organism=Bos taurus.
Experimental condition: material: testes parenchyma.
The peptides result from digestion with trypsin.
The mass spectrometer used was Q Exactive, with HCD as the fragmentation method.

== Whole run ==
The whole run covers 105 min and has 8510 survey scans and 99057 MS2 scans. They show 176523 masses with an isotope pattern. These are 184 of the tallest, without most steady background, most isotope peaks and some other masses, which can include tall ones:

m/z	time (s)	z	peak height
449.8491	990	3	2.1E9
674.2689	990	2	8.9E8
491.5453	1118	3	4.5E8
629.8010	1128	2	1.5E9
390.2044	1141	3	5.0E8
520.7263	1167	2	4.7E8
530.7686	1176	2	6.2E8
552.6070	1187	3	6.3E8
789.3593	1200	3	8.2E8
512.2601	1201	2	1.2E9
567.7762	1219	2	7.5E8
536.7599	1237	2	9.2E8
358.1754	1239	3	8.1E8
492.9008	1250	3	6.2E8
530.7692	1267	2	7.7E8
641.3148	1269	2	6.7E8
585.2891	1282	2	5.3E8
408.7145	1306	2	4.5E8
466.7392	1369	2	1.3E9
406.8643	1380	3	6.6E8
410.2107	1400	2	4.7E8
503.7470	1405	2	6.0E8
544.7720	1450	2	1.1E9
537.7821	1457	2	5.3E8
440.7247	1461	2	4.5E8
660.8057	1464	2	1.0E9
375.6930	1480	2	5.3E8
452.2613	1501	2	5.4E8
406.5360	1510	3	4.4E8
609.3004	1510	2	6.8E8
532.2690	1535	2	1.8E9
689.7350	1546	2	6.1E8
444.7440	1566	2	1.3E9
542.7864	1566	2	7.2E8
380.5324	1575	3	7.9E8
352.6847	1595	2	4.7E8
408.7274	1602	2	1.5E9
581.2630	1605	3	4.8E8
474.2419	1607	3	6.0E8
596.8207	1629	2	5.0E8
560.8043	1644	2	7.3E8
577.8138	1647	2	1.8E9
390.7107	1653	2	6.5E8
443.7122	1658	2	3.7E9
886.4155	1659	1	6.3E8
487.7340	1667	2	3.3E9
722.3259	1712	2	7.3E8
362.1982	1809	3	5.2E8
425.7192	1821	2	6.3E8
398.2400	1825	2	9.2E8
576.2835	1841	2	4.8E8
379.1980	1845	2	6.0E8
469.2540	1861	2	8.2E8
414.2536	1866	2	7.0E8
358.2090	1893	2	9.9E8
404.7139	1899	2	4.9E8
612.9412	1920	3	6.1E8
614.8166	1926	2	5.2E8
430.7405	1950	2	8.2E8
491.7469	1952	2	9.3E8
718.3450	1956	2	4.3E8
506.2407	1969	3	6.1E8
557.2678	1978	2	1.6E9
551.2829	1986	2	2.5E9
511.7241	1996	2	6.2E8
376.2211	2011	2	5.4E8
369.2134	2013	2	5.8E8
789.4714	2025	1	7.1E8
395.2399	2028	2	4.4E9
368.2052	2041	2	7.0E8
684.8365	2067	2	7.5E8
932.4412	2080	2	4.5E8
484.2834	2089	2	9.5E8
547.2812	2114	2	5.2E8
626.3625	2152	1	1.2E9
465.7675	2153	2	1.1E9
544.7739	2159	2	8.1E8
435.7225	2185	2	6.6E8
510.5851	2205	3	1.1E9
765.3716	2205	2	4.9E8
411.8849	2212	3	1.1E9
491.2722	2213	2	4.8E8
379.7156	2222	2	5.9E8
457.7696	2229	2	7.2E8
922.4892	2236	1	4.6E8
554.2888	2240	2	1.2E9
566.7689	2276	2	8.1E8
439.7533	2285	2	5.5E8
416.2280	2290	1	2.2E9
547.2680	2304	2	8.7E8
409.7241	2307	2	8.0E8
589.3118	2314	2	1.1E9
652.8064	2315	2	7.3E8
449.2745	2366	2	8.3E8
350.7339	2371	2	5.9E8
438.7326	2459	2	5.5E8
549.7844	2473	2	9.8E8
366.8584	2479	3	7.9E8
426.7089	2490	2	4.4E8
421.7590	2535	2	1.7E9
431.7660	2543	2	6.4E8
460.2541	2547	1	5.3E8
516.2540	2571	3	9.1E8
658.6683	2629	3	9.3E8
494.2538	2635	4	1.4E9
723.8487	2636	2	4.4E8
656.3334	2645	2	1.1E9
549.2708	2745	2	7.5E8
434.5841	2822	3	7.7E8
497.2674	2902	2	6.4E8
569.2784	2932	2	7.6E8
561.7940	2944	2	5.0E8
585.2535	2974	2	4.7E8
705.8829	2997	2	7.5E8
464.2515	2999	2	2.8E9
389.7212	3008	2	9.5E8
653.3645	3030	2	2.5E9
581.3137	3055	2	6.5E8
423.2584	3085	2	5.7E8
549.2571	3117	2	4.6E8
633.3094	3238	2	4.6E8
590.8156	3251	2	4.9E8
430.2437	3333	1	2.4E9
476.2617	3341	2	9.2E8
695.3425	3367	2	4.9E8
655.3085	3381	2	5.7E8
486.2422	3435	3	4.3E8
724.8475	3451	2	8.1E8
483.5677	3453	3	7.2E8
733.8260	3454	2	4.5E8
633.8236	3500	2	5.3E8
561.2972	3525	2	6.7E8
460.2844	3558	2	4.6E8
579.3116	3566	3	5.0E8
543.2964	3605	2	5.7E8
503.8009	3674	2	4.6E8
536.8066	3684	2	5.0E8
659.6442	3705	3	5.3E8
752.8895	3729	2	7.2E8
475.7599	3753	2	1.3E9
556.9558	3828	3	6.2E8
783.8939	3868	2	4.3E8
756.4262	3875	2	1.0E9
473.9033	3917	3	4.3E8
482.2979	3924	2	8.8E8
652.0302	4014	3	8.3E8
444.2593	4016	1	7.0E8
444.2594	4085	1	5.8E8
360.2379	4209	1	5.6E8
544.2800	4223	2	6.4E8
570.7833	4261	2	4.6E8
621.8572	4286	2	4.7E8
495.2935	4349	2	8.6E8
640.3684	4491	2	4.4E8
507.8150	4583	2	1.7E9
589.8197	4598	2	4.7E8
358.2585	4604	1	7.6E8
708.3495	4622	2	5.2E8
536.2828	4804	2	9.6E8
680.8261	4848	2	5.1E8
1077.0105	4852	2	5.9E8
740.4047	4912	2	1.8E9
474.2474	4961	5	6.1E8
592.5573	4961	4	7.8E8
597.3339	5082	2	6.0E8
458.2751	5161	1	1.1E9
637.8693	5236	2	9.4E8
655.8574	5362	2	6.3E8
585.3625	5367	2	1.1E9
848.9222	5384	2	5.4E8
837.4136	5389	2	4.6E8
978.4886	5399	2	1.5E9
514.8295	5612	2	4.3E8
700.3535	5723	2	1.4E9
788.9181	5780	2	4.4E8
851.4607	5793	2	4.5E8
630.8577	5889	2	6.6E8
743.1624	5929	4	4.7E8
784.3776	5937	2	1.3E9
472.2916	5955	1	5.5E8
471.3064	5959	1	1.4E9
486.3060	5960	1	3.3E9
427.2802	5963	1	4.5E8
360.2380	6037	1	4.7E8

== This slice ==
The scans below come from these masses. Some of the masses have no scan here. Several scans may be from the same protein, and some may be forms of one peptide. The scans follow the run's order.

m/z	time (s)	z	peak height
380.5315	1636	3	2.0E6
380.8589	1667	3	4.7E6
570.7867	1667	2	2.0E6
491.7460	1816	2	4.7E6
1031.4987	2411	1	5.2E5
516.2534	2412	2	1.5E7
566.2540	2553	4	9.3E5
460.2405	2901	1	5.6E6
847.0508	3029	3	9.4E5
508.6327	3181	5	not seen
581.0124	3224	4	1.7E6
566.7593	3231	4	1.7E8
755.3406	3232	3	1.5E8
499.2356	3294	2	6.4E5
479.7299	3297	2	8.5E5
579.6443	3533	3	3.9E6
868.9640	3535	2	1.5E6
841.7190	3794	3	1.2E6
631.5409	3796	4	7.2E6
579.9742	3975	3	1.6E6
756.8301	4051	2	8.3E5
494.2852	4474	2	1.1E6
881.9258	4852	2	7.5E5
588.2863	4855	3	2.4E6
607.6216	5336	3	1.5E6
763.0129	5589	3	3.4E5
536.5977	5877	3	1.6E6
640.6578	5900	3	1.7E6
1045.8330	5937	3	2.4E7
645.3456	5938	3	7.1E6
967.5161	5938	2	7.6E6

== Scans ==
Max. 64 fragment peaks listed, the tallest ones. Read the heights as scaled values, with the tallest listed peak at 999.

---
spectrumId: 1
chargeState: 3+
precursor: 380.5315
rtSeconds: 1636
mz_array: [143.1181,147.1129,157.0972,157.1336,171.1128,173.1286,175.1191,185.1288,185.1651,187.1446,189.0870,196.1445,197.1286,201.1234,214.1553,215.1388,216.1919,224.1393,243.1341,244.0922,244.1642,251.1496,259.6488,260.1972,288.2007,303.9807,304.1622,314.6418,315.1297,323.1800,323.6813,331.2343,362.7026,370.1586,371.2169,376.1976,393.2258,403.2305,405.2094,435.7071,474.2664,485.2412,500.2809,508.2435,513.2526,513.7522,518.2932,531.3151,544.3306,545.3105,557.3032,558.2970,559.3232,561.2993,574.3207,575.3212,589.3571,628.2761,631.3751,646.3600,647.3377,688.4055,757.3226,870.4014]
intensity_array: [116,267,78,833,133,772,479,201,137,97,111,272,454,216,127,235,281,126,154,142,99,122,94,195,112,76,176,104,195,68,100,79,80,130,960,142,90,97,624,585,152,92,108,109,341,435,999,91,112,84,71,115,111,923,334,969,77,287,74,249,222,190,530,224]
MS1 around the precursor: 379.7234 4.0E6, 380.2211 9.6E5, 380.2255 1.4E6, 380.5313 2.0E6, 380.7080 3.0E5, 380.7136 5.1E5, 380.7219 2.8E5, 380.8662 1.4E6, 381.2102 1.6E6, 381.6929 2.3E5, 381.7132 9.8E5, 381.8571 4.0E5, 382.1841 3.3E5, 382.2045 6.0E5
Proposed peptide: LGVIEDHSNR (near certain, 99%)
Peaks accounted for:
435.7071	y7++
757.3226	y6
175.1191	y1
513.7522	y9++
513.2526	y4
628.2761	y5
870.4014	y7
376.1976	y3
171.1128	b2
370.1586	y6-H2O++
143.1181	a2
314.6418	y5++
485.2412	y8++

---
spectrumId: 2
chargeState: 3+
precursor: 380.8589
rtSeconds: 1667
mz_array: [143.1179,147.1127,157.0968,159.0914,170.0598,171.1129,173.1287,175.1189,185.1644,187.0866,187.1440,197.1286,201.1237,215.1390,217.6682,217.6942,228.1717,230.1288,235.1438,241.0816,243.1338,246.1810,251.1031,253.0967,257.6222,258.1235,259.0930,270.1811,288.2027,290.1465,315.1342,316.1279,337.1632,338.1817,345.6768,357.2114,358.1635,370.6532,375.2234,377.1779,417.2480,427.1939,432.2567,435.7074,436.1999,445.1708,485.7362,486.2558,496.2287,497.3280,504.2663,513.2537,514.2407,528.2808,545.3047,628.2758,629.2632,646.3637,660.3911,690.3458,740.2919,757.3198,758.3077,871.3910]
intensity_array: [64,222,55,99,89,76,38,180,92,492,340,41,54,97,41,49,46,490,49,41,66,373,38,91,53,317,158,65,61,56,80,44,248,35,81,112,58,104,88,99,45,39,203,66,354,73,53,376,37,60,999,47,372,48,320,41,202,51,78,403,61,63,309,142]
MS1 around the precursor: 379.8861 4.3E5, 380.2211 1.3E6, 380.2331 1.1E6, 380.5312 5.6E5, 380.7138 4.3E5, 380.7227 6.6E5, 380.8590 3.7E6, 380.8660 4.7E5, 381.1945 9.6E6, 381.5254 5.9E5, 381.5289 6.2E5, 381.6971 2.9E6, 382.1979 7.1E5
Against scan 1, the neutral mass is about 0.98 Da heavier. The peaks in common include scan 1's b2 and y1. Shifted by that mass, divided by the ion's charge: that scan's y3 to 377.1779, y4 to 514.2407, y5 to 629.2632, y5++ to 315.1342, y6 to 758.3077.
Proposed peptide: LGVIEDHSN[Deamidated]R (near certain, 99%)
Peaks accounted for:
514.2407	y4
436.1999	y7++
758.3077	y6
629.2632	y5
175.1189	y1
871.3910	y7
370.6532	y6-H2O++
377.1779	y3
315.1342	y5++
171.1129	b2
270.1811	b3
143.1179	a2
740.2919	y6-H2O
358.1635	int(IED)
290.1465	y2
257.6222	y4++
485.7362	y8++
427.1939	y7-H2O++
496.2287	y4-H2O

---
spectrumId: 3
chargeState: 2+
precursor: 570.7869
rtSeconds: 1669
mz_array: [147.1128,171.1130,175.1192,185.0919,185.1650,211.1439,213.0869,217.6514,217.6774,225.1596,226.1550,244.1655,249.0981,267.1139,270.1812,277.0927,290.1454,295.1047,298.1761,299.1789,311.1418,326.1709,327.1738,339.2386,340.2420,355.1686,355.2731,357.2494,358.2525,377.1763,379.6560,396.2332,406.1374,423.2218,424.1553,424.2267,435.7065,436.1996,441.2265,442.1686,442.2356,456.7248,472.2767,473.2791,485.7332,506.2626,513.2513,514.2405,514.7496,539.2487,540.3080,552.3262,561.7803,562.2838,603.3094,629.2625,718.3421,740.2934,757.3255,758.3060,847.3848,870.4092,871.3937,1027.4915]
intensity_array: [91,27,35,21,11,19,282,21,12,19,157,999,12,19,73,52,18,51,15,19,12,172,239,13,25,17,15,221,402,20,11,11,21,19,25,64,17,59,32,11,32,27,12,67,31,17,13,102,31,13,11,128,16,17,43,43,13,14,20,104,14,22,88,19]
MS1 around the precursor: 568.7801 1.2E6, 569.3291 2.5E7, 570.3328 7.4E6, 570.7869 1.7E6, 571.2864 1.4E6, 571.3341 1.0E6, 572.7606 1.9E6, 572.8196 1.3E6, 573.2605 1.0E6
Same neutral mass as scan 2, at another charge and at about the same time. The peaks in common include that scan's y2, y3, y4, y5, y6, y7, y7++ and y8++.
Proposed peptide: LGVIEDHSN[Deamidated]R (near certain, 98%)
Peaks accounted for:
758.3060	y6
514.2405	y4
871.3937	y7
270.1812	b3
436.1996	y7++
629.2625	y5
175.1192	y1
485.7332	y8++
171.1130	b2
377.1763	y3
1027.4915	y9
290.1454	y2
562.2838	prec-H2O++ iso1
561.7803	prec-H2O++
740.2934	y6-H2O
379.6560	y6++

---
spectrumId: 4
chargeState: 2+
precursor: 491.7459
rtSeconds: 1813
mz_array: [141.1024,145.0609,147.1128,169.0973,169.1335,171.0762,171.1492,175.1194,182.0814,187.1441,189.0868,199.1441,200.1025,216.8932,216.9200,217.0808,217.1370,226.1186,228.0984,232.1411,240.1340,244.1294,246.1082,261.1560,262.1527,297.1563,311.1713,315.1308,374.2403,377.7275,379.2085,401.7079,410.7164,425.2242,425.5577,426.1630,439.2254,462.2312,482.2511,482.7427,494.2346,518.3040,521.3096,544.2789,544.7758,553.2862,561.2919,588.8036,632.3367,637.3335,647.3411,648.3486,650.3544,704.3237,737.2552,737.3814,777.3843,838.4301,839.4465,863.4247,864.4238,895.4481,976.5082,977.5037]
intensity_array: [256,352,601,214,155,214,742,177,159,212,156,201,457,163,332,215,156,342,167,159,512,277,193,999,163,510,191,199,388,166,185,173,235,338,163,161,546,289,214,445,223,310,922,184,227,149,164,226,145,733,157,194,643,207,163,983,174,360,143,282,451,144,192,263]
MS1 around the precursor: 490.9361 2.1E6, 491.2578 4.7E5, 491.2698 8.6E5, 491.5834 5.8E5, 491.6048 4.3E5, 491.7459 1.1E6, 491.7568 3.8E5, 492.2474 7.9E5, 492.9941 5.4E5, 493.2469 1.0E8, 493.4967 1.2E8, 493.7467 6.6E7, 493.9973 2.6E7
Proposed peptide: SGTSEFLNK (near certain, 99%)
Peaks accounted for:
261.1560	y2
737.3814	y6
521.3096	y4
650.3544	y5
147.1128	y1
439.2254	y8-H2O++
482.7427	prec-H2O++
374.2403	y3
838.4301	y7
145.0609	b2
244.1294	y2-NH3
410.7164	y7-H2O++
217.0808	int(SE)
171.0762	int(TS-H2O)
704.3237	b7-H2O
315.1308	b4-H2O
246.1082	b3
228.0984	b3-H2O
189.0868	int(TS)
632.3367	y5-H2O
895.4481	y8

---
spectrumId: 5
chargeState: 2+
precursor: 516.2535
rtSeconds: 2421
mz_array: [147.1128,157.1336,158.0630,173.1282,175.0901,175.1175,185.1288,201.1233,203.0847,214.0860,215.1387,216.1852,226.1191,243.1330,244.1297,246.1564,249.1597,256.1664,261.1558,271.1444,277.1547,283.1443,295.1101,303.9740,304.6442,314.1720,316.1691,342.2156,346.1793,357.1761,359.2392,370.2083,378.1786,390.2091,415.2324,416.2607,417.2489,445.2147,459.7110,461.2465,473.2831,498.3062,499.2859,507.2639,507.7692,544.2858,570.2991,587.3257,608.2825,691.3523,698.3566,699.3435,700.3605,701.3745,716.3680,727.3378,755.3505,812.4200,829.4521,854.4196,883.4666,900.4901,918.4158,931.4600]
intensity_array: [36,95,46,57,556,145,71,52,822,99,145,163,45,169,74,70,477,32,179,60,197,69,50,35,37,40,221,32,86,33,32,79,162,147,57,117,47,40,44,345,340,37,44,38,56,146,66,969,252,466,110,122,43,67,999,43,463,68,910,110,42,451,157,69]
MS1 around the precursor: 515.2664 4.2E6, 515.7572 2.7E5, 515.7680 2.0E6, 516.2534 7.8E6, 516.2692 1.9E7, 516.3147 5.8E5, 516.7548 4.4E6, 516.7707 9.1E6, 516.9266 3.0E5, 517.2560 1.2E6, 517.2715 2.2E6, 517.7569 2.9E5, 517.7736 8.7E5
Proposed peptide: IYFM[Oxidation]AGASR (near certain, 99%)
Peaks accounted for:
249.1597	a2
691.3523	y7-CH4SO
755.3505	y7
461.2465	y5
608.2825	y6
277.1547	b2
378.1786	y7++
918.4158	y8
390.2091	y4
544.2858	y6-CH4SO
175.1175	y1
854.4196	y8-CH4SO
346.1793	y7-CH4SO++
459.7110	y8++
507.2639	b4-CH4SO
304.6442	y6++
Probably mixed in: MALENGGLAR, charge 2, m/z 516.27; its peaks: b2 203.0847, y2 246.1564, b3 316.1691, y3 359.2392, y4 416.2607, b4 445.2147, y5 473.2831, y6 587.3257, y7 716.3680, y8 829.4521, y9 900.4901

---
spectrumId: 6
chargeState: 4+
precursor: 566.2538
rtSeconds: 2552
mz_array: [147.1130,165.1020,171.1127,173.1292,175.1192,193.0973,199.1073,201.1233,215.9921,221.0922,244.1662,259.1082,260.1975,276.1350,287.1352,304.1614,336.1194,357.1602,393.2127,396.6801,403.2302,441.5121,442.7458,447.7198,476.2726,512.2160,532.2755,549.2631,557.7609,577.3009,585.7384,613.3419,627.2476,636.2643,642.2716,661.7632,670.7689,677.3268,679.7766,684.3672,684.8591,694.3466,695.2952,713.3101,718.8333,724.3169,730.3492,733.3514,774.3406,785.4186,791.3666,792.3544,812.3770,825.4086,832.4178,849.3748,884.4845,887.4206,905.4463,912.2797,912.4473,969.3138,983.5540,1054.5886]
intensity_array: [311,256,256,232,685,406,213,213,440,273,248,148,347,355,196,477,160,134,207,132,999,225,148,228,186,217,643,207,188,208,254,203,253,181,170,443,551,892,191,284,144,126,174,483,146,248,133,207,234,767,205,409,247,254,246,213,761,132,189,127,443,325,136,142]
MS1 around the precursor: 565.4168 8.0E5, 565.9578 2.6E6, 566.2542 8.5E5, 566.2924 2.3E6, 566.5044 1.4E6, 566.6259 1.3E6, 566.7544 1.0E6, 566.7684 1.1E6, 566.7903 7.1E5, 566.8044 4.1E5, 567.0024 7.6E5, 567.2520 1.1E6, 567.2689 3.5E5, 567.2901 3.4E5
Proposed peptide: FQSSHHPSDM[Oxidation]TSLD[Dehydrated]QYVER (likely, 65%); alternatively FQSSHHPSDM[Oxidation]T[Dehydrated]SLDQYVER (long shot, 10%); alternatively FQSSHHPSDM[Oxidation]TS[Dehydrated]LDQYVER (long shot, 5%); alternatively none of these (long shot, 20%)
Peaks accounted for under the best match:
403.2302	y3
677.3268	y5-NH3
175.1192	y1
670.7689	b12-H2O++
304.1614	y2
276.1350	b2
585.7384	b10++
627.2476	b11-H2O++
724.3169	b6
774.3406	y6-NH3
512.2160	b9++
549.2631	y4-NH3
791.3666	y6
287.1352	y2-NH3
679.7766	b12++
636.2643	b11++
259.1082	b2-NH3
887.4206	y7-NH3
694.3466	y5

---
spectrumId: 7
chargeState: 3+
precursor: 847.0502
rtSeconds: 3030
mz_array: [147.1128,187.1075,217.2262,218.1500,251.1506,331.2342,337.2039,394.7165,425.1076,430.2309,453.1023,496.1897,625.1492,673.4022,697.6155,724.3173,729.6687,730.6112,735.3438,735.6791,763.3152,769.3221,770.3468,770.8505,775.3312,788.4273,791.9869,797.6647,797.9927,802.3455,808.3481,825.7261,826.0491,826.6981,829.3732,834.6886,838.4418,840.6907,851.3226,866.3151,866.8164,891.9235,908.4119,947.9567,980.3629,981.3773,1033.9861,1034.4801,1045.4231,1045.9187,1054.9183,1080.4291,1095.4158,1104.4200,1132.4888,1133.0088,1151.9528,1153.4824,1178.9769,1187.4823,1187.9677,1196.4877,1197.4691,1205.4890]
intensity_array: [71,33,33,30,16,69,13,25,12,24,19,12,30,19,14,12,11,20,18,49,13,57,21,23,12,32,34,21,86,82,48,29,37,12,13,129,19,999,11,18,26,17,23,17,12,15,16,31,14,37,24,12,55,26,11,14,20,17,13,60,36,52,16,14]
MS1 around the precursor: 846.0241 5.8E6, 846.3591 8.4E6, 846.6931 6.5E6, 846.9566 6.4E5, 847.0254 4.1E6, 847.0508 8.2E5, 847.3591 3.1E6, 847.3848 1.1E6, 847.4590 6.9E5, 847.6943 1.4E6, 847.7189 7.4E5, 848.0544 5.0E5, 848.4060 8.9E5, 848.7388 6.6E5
Proposed peptide: FQSSHHPSDM[Oxidation]TSLDQYVERMK (long shot, 35%); alternatively FQSSHHPSDMTSLDQYVERM[Oxidation]K (long shot, 20%); alternatively none of these (toss-up, 45%)
Peaks accounted for under the best match:
147.1128	y1
908.4119	b8
724.3173	b6
1132.4888	y19++

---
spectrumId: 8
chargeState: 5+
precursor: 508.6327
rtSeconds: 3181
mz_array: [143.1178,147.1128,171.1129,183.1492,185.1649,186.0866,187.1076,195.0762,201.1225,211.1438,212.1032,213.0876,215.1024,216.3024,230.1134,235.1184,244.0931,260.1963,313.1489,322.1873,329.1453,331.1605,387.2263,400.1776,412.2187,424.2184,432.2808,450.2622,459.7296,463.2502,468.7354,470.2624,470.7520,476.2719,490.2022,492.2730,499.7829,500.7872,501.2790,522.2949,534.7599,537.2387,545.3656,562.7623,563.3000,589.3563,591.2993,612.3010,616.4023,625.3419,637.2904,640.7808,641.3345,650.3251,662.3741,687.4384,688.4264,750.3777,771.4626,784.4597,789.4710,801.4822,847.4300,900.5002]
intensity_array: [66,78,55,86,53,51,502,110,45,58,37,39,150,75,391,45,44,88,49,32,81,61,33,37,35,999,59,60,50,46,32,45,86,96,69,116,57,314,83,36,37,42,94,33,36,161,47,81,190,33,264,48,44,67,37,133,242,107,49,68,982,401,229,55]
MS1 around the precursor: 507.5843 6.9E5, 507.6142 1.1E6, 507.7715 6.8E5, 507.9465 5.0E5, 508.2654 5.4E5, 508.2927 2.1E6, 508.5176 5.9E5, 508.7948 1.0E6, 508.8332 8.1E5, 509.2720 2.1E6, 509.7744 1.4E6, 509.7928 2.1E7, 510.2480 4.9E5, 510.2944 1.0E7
Proposed peptide: FQSSHHPSDM[Oxidation]TSLDQYVERMK (very likely, 90%)
Peaks accounted for:
147.1128	y1
591.2993	y9++
662.3741	y5
534.7599	y8++
563.3000	y4
468.7354	y7-NH3++

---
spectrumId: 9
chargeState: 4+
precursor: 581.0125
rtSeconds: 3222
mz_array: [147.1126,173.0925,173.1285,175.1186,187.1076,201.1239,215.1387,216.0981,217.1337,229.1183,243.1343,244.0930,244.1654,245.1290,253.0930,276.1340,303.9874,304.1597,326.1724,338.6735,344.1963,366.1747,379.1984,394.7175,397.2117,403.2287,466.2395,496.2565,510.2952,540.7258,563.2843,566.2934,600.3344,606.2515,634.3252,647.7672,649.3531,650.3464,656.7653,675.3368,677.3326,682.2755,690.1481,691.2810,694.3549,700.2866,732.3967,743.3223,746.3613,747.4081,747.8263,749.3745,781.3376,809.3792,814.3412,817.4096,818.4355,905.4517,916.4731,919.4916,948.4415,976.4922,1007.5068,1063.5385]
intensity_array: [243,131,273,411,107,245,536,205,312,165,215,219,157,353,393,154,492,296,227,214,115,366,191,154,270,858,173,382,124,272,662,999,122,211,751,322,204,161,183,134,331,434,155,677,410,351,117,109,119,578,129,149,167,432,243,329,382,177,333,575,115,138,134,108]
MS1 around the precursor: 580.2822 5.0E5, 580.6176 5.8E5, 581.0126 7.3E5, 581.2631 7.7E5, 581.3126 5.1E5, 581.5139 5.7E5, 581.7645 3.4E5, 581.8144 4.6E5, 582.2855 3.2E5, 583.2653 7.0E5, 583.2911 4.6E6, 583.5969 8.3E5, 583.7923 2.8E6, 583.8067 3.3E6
Proposed peptide: FQSSHH[Carbamidomethyl]PSDMTSLDQYVER (long shot, 35%); alternatively FQSSH[Carbamidomethyl]HPSDMTSLDQYVER (long shot, 35%); alternatively none of these (long shot, 30%)
Peaks accounted for under the best match:
566.2934	y4
403.2287	y3
691.2810	b12-H2O++
809.3792	y6
175.1186	y1
694.3549	y5
700.2866	b12++
677.3326	y5-NH3
647.7672	b11-H2O++
304.1597	y2
540.7258	b9++
814.3412	b14++
338.6735	y5-H2O++
606.2515	b10++
656.7653	b11++
781.3376	b6
276.1340	b2
747.8263	b13-H2O++

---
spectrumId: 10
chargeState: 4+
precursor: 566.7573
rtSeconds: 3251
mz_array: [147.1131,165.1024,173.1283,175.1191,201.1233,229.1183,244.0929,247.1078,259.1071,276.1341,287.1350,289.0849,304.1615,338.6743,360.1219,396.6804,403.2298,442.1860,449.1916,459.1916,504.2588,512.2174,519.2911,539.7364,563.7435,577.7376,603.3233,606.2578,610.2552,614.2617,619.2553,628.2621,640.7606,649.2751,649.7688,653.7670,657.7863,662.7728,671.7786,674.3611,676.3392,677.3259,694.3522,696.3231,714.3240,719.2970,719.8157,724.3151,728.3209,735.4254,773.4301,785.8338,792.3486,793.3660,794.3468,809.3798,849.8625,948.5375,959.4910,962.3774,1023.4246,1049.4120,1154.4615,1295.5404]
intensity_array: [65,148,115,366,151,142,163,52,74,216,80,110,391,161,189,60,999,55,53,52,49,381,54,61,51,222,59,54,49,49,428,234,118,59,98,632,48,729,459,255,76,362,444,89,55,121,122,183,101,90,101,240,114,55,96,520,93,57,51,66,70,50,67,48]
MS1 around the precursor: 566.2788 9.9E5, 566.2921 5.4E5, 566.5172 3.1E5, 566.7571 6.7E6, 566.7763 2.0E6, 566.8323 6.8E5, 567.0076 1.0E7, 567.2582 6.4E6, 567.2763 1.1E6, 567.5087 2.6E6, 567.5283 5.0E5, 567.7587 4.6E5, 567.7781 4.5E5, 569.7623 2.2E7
Proposed peptide: FQSSHHPSDMTSLDQYVER (near certain, 99%)
Peaks accounted for:
403.2298	y3
662.7728	b12-H2O++
809.3798	y6
671.7786	b12++
694.3522	y5
619.2553	b11-H2O++
304.1615	y2
512.2174	b9++
175.1191	y1
677.3259	y5-NH3
785.8338	b14++
628.2621	b11++
577.7376	b10++
276.1341	b2
724.3151	b6
244.0929	int(DQ)
338.6743	y5-H2O++
201.1233	int(SL)
229.1183	int(LD)
173.1283	int(SL-CO)
792.3486	y6-NH3
728.3209	b13++
849.8625	b15++
696.3231	a6
287.1350	y2-NH3
676.3392	y5-H2O
259.1071	b2-NH3
1023.4246	b9
1154.4615	b10
396.6804	y6-NH3++
449.1916	int(SSHH)

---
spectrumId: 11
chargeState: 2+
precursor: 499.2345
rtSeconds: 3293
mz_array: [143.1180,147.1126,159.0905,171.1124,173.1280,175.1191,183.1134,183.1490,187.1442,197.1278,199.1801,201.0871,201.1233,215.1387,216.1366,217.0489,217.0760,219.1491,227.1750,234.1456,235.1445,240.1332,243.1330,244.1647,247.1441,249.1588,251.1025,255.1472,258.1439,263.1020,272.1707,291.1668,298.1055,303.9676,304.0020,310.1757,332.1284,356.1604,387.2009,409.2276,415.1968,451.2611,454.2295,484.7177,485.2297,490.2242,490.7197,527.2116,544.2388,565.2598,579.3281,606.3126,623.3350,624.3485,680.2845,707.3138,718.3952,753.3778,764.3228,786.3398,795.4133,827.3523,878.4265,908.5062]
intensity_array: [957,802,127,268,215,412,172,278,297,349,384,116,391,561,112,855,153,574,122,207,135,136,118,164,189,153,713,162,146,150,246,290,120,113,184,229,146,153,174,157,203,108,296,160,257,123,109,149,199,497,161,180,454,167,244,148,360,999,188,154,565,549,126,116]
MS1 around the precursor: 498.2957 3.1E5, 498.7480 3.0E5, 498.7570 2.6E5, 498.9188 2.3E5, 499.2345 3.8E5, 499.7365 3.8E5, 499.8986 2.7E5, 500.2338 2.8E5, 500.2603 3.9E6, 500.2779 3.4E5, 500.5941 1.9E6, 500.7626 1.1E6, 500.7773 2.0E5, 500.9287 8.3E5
Proposed peptide: GLFDE[Dehydrated]YGSK (likely, 80%); alternatively GLFD[Dehydrated]EYGSK (long shot, 10%)
Peaks accounted for under the best match:
143.1180	a2
147.1126	y1
827.3523	y7
565.2598	y5
454.2295	y4
291.1668	y3
171.1124	b2
680.2845	y6
234.1456	y2
415.1968	b4-H2O
544.2388	b5
764.3228	b7
490.2242	prec-H2O++
216.1366	y2-H2O
490.7197	prec-NH3++

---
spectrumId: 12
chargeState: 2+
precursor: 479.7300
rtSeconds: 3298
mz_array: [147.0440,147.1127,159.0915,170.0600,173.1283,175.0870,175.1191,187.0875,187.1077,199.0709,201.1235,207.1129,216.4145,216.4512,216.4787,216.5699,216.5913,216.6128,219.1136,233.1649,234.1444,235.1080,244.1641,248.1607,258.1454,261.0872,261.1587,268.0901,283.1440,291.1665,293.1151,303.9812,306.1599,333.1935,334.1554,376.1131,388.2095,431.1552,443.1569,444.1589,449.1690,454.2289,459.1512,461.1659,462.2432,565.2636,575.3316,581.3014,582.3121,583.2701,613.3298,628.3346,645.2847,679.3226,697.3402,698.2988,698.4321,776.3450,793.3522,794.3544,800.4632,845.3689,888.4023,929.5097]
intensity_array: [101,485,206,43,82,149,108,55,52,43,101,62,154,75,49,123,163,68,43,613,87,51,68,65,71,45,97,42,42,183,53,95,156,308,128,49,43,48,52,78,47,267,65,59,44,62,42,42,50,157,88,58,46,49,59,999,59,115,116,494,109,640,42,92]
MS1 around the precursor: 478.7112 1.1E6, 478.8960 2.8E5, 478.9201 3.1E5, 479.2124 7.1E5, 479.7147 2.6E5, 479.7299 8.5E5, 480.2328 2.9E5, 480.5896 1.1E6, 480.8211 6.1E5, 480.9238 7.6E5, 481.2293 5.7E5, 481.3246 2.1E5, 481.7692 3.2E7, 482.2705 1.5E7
Proposed peptide: LFDEYGSK (near certain, 99%)
Peaks accounted for:
698.2988	y6
845.3689	y7
233.1649	a2
147.1127	y1
454.2289	y4
291.1665	y3
583.2701	y5
261.1587	b2
234.1444	y2
565.2636	y5-H2O
293.1151	int(EY)

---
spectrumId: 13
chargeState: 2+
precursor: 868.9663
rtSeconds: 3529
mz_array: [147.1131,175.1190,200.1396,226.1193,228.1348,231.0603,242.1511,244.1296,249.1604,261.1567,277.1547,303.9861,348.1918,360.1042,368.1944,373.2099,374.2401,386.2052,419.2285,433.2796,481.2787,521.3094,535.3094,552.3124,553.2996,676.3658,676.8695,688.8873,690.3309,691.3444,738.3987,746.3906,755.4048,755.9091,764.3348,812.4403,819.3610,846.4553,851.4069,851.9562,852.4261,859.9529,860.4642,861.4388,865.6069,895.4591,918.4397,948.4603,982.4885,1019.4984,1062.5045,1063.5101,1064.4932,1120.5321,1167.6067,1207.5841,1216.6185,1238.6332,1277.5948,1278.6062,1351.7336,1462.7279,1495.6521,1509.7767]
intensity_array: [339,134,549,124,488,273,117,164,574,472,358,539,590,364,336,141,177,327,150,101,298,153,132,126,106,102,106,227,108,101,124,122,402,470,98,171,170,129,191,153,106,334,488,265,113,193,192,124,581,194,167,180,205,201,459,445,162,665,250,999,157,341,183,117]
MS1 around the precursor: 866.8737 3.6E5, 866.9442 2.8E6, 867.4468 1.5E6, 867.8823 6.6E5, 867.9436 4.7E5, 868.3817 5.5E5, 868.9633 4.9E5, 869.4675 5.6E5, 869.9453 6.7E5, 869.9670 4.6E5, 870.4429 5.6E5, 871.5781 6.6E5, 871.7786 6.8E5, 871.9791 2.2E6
Compared with scan 4, this peptide measures about 754.44 Da heavier. Shared peaks include scan 4's y1, y2, y3, y4 and y8.
Proposed peptide: NLGTIAK[Carbamidomethyl]SGTSEFLNK (very likely, 90%)
Peaks accounted for:
1238.6332	y11
982.4885	y9
200.1396	a2
228.1348	b2
261.1567	y2
755.9091	y14++ iso1
1167.6067	y10
755.4048	y14++
147.1131	y1
368.1944	b4-H2O
859.9529	prec-H2O++
386.2052	b4
481.2787	b5-H2O
895.4591	y8
374.2401	y3
244.1296	y2-NH3
1216.6185	b12
1351.7336	y12
521.3094	y4
552.3124	b6-H2O
746.3906	y14-H2O++
1509.7767	y14
676.8695	y12++ iso1
553.2996	b6-NH3
676.3658	y12++

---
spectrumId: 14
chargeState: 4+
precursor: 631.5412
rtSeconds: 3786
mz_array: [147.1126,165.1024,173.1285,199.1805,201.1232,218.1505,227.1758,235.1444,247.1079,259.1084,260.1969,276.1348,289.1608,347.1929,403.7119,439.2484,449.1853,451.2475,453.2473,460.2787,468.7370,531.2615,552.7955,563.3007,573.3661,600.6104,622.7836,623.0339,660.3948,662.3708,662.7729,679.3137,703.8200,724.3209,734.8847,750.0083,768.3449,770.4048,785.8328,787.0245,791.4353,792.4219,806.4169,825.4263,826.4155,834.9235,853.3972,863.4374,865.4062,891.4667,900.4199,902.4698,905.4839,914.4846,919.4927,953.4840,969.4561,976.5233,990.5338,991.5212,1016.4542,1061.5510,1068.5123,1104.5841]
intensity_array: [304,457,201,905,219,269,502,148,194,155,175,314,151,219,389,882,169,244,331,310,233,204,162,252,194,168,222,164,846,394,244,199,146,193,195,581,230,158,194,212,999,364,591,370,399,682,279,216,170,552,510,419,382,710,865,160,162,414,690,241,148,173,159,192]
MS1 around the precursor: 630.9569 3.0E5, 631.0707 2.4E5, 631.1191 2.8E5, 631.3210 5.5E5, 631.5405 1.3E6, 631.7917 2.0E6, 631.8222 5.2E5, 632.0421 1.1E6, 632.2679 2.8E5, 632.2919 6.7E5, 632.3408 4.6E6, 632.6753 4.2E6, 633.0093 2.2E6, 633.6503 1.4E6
Compared with scan 8, this peptide measures about 15.99 Da lighter. Recurring here: that scan's y1, y4 and y5.
Proposed peptide: FQSSHHPSDMTSLDQYVERMK (very likely, 90%)
Peaks accounted for:
750.0083	y19+++
900.4199	y15++
662.3708	y5
825.4263	y6
276.1348	b2
147.1126	y1
563.3007	y4
662.7729	b12-H2O++
468.7370	y7-NH3++
785.8328	b14++
724.3209	b6
600.6104	y15+++
953.4840	y7
1068.5123	y8
259.1084	b2-NH3
Probably mixed in: ILEAHQNVAQMSLIEAK, charge 3, m/z 632.34; its peaks: y2 218.1505, b2 227.1758, y3 347.1929, y4 460.2787, y6 660.3948, y7 791.4353, b7 806.4169, b8 905.4839, y8 919.4927, b9 976.5233, y9 990.5338, b10 1104.5841

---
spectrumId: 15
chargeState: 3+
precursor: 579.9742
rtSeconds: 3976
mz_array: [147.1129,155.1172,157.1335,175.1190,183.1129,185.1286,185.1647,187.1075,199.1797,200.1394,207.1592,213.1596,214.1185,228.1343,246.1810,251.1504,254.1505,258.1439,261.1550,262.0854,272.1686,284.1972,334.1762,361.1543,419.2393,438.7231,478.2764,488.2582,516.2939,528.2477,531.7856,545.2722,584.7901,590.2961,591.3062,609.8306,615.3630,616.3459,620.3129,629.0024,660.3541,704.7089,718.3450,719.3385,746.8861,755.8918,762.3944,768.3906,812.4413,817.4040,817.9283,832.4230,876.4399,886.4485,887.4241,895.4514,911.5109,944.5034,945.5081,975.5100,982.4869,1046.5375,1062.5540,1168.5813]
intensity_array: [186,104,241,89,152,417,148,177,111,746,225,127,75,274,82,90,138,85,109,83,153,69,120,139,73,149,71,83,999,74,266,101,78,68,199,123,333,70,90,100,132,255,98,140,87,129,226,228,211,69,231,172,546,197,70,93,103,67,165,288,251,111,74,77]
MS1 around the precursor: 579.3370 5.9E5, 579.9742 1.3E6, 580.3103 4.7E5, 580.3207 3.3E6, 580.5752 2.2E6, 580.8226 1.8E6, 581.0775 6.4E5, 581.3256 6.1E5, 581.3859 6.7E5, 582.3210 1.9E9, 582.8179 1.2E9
Compared with scan 13, the neutral mass is about 0.98 Da heavier. Recurring here: scan 13's b2, y1, y2, y8 and y9. Shifted by that mass, divided by the ion's charge: scan 13's y10 to 1168.5813, y14++ to 755.8918.
Proposed peptide: NLGTIAK[Carboxymethyl]SGTSEFLNK (likely, 75%); alternatively none of these (long shot, 25%)
Peaks accounted for:
200.1394	a2
228.1343	b2
982.4869	y9
812.4413	y15++
147.1129	y1
755.8918	y14++
261.1550	y2
895.4514	y8
620.3129	y11++
746.8861	y14-H2O++
584.7901	y10++
1168.5813	y10

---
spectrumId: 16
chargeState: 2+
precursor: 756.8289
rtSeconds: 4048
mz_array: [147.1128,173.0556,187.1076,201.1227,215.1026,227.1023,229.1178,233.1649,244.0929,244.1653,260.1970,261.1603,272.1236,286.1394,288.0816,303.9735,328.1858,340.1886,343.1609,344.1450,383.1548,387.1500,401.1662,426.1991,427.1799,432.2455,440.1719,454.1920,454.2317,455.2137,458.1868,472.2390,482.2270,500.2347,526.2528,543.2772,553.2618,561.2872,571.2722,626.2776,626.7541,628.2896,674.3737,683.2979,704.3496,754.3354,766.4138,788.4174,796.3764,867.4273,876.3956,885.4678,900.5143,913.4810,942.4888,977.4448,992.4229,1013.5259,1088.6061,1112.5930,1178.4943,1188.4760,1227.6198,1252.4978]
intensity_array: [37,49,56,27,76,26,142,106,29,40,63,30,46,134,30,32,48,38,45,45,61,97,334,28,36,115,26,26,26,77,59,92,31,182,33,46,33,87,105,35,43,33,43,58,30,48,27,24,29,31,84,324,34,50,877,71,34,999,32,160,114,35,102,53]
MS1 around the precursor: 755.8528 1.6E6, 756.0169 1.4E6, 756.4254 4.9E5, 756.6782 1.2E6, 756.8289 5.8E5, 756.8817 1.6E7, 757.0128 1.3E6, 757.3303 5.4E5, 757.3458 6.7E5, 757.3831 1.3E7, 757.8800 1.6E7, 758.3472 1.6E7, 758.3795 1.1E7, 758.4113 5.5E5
Proposed peptide: FITDDFHDMM[Oxidation]PK (long shot, 15%); alternatively FITDDFHDM[Oxidation]MPK (long shot, 15%); alternatively none of these (likely, 70%)
Peaks accounted for under the best match:
233.1649	a2
876.3956	b7
683.2979	y11++
1252.4978	y10
626.7541	y10++
244.1653	y2
147.1128	y1
261.1603	b2

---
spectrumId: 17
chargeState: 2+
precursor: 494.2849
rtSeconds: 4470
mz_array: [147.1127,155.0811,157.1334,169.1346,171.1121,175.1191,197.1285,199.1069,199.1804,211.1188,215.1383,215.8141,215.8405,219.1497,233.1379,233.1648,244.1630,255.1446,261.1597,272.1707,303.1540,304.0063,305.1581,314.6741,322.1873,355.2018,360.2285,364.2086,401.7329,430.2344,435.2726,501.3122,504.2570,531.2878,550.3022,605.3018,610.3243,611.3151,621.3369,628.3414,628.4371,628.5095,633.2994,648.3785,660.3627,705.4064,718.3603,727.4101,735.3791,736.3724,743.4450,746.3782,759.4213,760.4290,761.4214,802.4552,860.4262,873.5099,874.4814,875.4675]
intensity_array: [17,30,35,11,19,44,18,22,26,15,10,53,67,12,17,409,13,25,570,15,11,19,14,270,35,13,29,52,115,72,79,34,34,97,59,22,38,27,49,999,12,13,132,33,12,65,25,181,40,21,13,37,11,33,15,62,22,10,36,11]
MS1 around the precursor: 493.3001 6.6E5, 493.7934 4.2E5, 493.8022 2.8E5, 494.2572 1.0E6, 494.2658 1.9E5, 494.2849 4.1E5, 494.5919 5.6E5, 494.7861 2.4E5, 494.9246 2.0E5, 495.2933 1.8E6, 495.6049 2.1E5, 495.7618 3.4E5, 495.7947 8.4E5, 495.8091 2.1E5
Proposed peptide: LFVPTSAPR (near certain, 99%)
Peaks accounted for:
628.3414	y6
261.1597	b2
233.1648	a2
314.6741	y6++
727.4101	y7
531.2878	y5
364.2086	y7++
175.1191	y1
874.4814	y8
360.2285	b3
611.3151	y6-NH3
255.1446	y2-NH3
199.1069	int(PT)
171.1121	int(PT-CO)
197.1285	int(VP)
272.1707	y2
355.2018	y7-H2O++
169.1346	int(VP-CO)

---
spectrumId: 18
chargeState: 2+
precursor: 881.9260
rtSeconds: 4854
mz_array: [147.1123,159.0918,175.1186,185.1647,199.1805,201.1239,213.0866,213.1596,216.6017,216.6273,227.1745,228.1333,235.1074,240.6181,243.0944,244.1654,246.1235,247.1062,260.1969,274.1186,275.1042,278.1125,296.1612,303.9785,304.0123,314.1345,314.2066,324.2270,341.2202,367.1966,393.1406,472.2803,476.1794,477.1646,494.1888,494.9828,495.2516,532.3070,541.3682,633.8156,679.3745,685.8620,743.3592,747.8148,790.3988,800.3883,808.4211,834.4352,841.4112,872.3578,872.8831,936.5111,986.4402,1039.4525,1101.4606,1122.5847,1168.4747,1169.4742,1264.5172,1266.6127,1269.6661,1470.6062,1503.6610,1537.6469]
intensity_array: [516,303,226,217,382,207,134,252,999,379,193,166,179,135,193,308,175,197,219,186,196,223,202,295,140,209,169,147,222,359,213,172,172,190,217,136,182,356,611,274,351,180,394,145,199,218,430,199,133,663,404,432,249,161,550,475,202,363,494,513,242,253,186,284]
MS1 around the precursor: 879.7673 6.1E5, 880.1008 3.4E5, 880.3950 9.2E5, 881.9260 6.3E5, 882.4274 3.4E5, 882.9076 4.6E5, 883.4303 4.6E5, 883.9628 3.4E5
Proposed peptide: YNDTFWKEFGTNIK (near certain, 99%)
Peaks accounted for:
147.1123	y1
1122.5847	y9
936.5111	y8
808.4211	y7
743.3592	y12++
532.3070	y5
679.3745	y6
159.0918	imm. W
1269.6661	y10
278.1125	b2
260.1969	y2
800.3883	y13++
494.1888	b4
393.1406	b3
790.3988	y7-H2O
477.1646	b4-NH3
1503.6610	b12
685.8620	y11++
476.1794	b4-H2O

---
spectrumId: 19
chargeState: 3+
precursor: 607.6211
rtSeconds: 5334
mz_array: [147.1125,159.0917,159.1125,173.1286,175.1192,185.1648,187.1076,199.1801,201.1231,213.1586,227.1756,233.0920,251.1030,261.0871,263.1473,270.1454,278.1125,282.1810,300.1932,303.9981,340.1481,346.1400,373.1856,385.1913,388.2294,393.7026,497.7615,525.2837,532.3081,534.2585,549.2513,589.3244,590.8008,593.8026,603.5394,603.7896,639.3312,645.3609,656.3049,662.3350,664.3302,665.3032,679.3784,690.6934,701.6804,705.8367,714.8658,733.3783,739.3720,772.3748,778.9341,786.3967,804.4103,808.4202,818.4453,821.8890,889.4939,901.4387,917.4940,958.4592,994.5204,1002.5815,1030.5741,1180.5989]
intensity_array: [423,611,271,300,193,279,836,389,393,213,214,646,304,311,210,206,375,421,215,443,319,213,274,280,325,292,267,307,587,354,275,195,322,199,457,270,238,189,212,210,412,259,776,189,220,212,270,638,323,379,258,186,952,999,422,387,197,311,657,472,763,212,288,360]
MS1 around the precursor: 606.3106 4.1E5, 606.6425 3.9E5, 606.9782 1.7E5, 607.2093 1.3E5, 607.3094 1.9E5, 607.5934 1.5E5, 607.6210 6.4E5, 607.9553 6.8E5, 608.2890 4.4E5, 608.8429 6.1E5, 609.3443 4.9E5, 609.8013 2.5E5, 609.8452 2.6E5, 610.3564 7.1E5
Against scan 18, this peptide measures about 58.00 Da heavier. The peaks in common include that scan's b2, y1, y5, y6 and y7. Shifted by that mass, divided by the ion's charge: scan 18's y8 to 994.5204, y9 to 1180.5989, y11++ to 714.8658, y12++ to 772.3748.
Proposed peptide: YNDTFWK[Carboxymethyl]EFGTNIK (likely, 75%); alternatively none of these (long shot, 25%)
Peaks accounted for:
808.4202	y7
679.3784	y6
994.5204	y8
159.0917	imm. W
532.3081	y5
147.1125	y1
664.3302	y10++
772.3748	y12++
278.1125	b2
1180.5989	y9
590.8008	y9++
261.0871	b2-NH3
714.8658	y11++
497.7615	y8++

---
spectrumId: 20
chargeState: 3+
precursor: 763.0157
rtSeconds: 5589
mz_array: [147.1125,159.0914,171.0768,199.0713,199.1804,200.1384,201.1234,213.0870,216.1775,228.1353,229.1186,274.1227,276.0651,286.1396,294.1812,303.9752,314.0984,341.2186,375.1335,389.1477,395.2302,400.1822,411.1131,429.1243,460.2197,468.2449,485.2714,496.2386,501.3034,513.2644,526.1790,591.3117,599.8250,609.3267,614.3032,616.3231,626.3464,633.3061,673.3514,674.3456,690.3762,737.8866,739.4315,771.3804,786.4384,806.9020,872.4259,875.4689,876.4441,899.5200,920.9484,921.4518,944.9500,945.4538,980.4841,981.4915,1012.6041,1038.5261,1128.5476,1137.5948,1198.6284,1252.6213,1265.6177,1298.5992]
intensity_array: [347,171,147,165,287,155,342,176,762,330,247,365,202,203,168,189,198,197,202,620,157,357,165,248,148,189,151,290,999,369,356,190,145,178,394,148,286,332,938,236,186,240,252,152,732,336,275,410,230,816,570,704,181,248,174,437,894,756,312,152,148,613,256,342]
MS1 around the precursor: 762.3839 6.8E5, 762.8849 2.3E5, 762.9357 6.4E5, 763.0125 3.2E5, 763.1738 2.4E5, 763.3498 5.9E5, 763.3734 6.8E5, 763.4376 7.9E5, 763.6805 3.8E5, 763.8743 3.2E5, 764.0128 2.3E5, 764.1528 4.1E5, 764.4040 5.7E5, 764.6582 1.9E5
Proposed peptide: ESDDPMAYIHFTAEGEVTFK (near certain, 99%)
Peaks accounted for:
921.4518	y16++ iso1
920.9484	y16++
981.4915	y9
526.1790	b5-H2O
147.1125	y1
806.9020	y14++
633.3061	y11++
1128.5476	y10
872.4259	y15++
1265.6177	y11
429.1243	b4-H2O
314.0984	b3-H2O
294.1812	y2
199.0713	b2-H2O
395.2302	y3
771.3804	y13++
Probably mixed in: GDINILLIGDPSVAK, charge 2, m/z 762.94; its peaks: b3 286.1396, b4 400.1822, y5 501.3034, b5 513.2644, b6 626.3464, y7 673.3514, b7 739.4315, y8 786.4384, y9 899.5200, y10 1012.6041

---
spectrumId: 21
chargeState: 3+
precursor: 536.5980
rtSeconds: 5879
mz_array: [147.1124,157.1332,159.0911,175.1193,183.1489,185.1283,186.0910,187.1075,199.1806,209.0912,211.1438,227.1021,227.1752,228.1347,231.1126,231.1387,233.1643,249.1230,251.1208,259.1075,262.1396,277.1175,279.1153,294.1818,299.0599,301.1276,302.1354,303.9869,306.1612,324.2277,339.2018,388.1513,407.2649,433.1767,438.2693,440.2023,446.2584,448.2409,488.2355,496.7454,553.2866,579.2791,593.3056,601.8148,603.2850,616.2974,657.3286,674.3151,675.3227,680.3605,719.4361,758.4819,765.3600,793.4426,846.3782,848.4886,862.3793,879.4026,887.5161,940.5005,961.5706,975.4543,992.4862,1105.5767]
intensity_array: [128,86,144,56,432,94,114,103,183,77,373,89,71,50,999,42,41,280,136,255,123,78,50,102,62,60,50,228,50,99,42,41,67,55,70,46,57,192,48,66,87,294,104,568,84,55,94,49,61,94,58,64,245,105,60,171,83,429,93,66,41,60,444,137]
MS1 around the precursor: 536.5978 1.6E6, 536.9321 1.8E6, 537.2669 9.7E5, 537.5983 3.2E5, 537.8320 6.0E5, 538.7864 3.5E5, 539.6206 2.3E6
Proposed peptide: EFEPLLNWMK[Carboxymethyl]DK (likely, 75%); alternatively none of these (long shot, 25%)
Peaks accounted for:
601.8148	y9++
992.4862	y7
183.1489	int(PL-CO)
879.4026	y6
211.1438	int(PL)
579.2791	y4
249.1230	a2
259.1075	b2-H2O
765.3600	y5
448.2409	y3
199.1806	int(LL-CO)
159.0911	imm. W
1105.5767	y8
147.1124	y1
262.1396	y2
593.3056	y9-NH3++
324.2277	int(PLL)
657.3286	y10-H2O++
227.1021	int(EP)
553.2866	y8++
862.3793	y6-NH3
277.1175	b2
209.0912	int(EP-H2O)
227.1752	int(LL)
438.2693	int(PLLN)
496.7454	y7++
975.4543	y7-NH3
301.1276	int(NW)
433.1767	int(MK[Carboxymethyl]D)
616.2974	b5
228.1347	int(LN)
302.1354	int(K[Carboxymethyl]D)
488.2355	y7-NH3++
440.2023	y6++
388.1513	b3-H2O

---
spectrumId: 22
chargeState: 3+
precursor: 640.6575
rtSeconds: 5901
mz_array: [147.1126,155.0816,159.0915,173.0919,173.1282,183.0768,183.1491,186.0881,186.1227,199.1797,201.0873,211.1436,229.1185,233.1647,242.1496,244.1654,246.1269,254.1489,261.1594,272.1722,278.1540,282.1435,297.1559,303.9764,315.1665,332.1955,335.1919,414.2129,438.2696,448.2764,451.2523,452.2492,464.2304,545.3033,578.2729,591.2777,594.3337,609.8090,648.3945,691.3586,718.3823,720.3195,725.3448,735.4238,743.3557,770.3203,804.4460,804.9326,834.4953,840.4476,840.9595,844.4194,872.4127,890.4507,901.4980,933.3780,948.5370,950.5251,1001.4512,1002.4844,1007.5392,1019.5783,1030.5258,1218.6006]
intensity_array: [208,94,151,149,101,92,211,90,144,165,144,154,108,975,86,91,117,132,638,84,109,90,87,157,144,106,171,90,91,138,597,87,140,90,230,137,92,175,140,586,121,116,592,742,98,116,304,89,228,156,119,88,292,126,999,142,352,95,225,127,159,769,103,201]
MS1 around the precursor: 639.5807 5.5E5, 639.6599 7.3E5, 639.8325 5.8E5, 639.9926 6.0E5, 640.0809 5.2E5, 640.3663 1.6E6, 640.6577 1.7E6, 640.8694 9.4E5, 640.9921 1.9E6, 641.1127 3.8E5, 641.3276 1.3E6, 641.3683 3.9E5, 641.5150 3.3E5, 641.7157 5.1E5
Proposed peptide: EAVEK[Carbamidomethyl]EFEPLLNWMK (likely, 70%); alternatively none of these (long shot, 30%)
Peaks accounted for:
901.4980	y7
451.2523	y7++
725.3448	b6-H2O
691.3586	y5
804.4460	y6
872.4127	b7-H2O
578.2729	y4
1001.4512	b8-H2O
147.1126	y1
159.0915	imm. W
173.0919	a2
201.0873	b2
464.2304	y3
591.2777	int(EK[Carbamidomethyl]EF)
278.1540	y2
1030.5258	y8
743.3557	b6
183.0768	b2-H2O
438.2696	int(PLLN)
282.1435	b3-H2O
414.2129	int(LNW)

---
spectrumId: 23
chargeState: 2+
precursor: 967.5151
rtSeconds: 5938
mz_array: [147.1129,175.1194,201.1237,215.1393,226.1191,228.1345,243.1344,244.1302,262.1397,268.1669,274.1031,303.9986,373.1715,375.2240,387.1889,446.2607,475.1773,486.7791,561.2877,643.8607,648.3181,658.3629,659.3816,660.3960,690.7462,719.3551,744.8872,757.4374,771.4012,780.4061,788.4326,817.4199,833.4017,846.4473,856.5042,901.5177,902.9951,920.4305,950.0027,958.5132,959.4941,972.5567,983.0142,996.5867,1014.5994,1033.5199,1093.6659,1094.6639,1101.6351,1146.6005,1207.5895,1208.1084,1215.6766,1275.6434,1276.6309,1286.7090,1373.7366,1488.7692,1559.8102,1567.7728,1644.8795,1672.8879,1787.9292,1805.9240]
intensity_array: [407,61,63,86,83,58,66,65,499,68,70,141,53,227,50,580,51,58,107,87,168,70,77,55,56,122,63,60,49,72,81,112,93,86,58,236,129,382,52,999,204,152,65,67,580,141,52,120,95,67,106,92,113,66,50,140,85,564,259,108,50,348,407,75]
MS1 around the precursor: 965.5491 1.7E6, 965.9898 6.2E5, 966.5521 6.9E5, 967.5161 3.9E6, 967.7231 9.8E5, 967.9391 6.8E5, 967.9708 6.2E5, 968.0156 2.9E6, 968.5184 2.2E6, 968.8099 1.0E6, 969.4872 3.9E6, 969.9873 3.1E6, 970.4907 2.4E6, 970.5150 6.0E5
Proposed peptide: EIFLRELISNASDALDK (near certain, 99%)
Peaks accounted for:
958.5132	prec-H2O++
446.2607	y4
1014.5994	b8
1488.7692	b13
262.1397	y2
1787.9292	b16
147.1129	y1
920.4305	y9
1672.8879	b15
1559.8102	b14
901.5177	b7
375.2240	y3
648.3181	y6
1033.5199	y10
1286.7090	b11
902.9951	y16++
719.3551	y7
1215.6766	b10
561.2877	y5
1101.6351	b9
833.4017	y8
643.8607	b11++
846.4473	y15++
215.1393	a2
1373.7366	b12
788.4326	b6
659.3816	b5
780.4061	b14++
274.1031	int(ASD)
996.5867	b8-H2O
1146.6005	y11
1275.6434	y12
243.1344	b2
244.1302	y2-H2O
744.8872	b13++
201.1237	int(IS)
387.1889	int(SDAL)
771.4012	b6-NH3

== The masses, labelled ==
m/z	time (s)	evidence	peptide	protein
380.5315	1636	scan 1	LGVIEDHSNR	HSP90B1
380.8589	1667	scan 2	LGVIEDHSN[Deamidated]R	HSP90B1
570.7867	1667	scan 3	LGVIEDHSN[Deamidated]R	HSP90B1
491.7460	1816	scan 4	SGTSEFLNK	HSP90B1
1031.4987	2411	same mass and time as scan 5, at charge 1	IYFM[Oxidation]AGASR	HSP90B1
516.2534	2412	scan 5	IYFM[Oxidation]AGASR	HSP90B1
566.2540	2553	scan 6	FQSSHHPSDM[Oxidation]TSLD[Dehydrated]QYVER (site uncertain)	HSP90B1
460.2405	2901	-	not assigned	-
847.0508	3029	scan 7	FQSSHHPSDM[Oxidation]TSLDQYVERMK (only a guess)	HSP90B1, if the peptide is right
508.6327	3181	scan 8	FQSSHHPSDM[Oxidation]TSLDQYVERMK	HSP90B1
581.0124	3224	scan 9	FQSSHH[Carbamidomethyl]PSDMTSLDQYVER (only a guess)	HSP90B1, if the peptide is right
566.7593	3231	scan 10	FQSSHHPSDMTSLDQYVER	HSP90B1
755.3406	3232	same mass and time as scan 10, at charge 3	FQSSHHPSDMTSLDQYVER	HSP90B1
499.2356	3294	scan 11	GLFDE[Dehydrated]YGSK (site uncertain)	HSP90B1
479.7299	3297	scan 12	LFDEYGSK	HSP90B1
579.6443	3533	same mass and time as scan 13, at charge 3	NLGTIAK[Carbamidomethyl]SGTSEFLNK	HSP90B1
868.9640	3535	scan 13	NLGTIAK[Carbamidomethyl]SGTSEFLNK	HSP90B1
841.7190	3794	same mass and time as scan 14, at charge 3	FQSSHHPSDMTSLDQYVERMK	HSP90B1
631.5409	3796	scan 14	FQSSHHPSDMTSLDQYVERMK	HSP90B1
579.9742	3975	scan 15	NLGTIAK[Carboxymethyl]SGTSEFLNK (uncertain)	HSP90B1, if the peptide is right
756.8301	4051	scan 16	FITDDFHDMM[Oxidation]PK (only a guess)	HSP90B1, if the peptide is right
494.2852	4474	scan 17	LFVPTSAPR	HSP90B1
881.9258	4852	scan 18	YNDTFWKEFGTNIK	HSP90B1
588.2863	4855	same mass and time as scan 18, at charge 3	YNDTFWKEFGTNIK	HSP90B1
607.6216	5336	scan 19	YNDTFWK[Carboxymethyl]EFGTNIK (uncertain)	HSP90B1, if the peptide is right
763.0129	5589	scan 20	ESDDPMAYIHFTAEGEVTFK	HSP90B1
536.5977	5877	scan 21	EFEPLLNWMK[Carboxymethyl]DK (uncertain)	HSP90B1, if the peptide is right
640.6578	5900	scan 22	EAVEK[Carbamidomethyl]EFEPLLNWMK (uncertain)	HSP90B1, if the peptide is right
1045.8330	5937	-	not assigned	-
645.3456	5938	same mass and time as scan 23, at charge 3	EIFLRELISNASDALDK	HSP90B1 (or a close relative)
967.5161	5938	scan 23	EIFLRELISNASDALDK	HSP90B1 (or a close relative)

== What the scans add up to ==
- Scans 1, 2, 3, 4, 5, 6, 8, 10, 11, 12, 13, 14, 17, 18, 20 and 23: 12 peptides of Endoplasmin (HSP90B1, Q95M18). These scans cover residues 98-114, 162-177, 365-384, 387-404, 480-503, 512-532 and 538-546 of its 804 residues. 1 of the peptides could also come from a close relative. Scans 7, 9, 15, 16, 19, 21 and 22 may belong here too.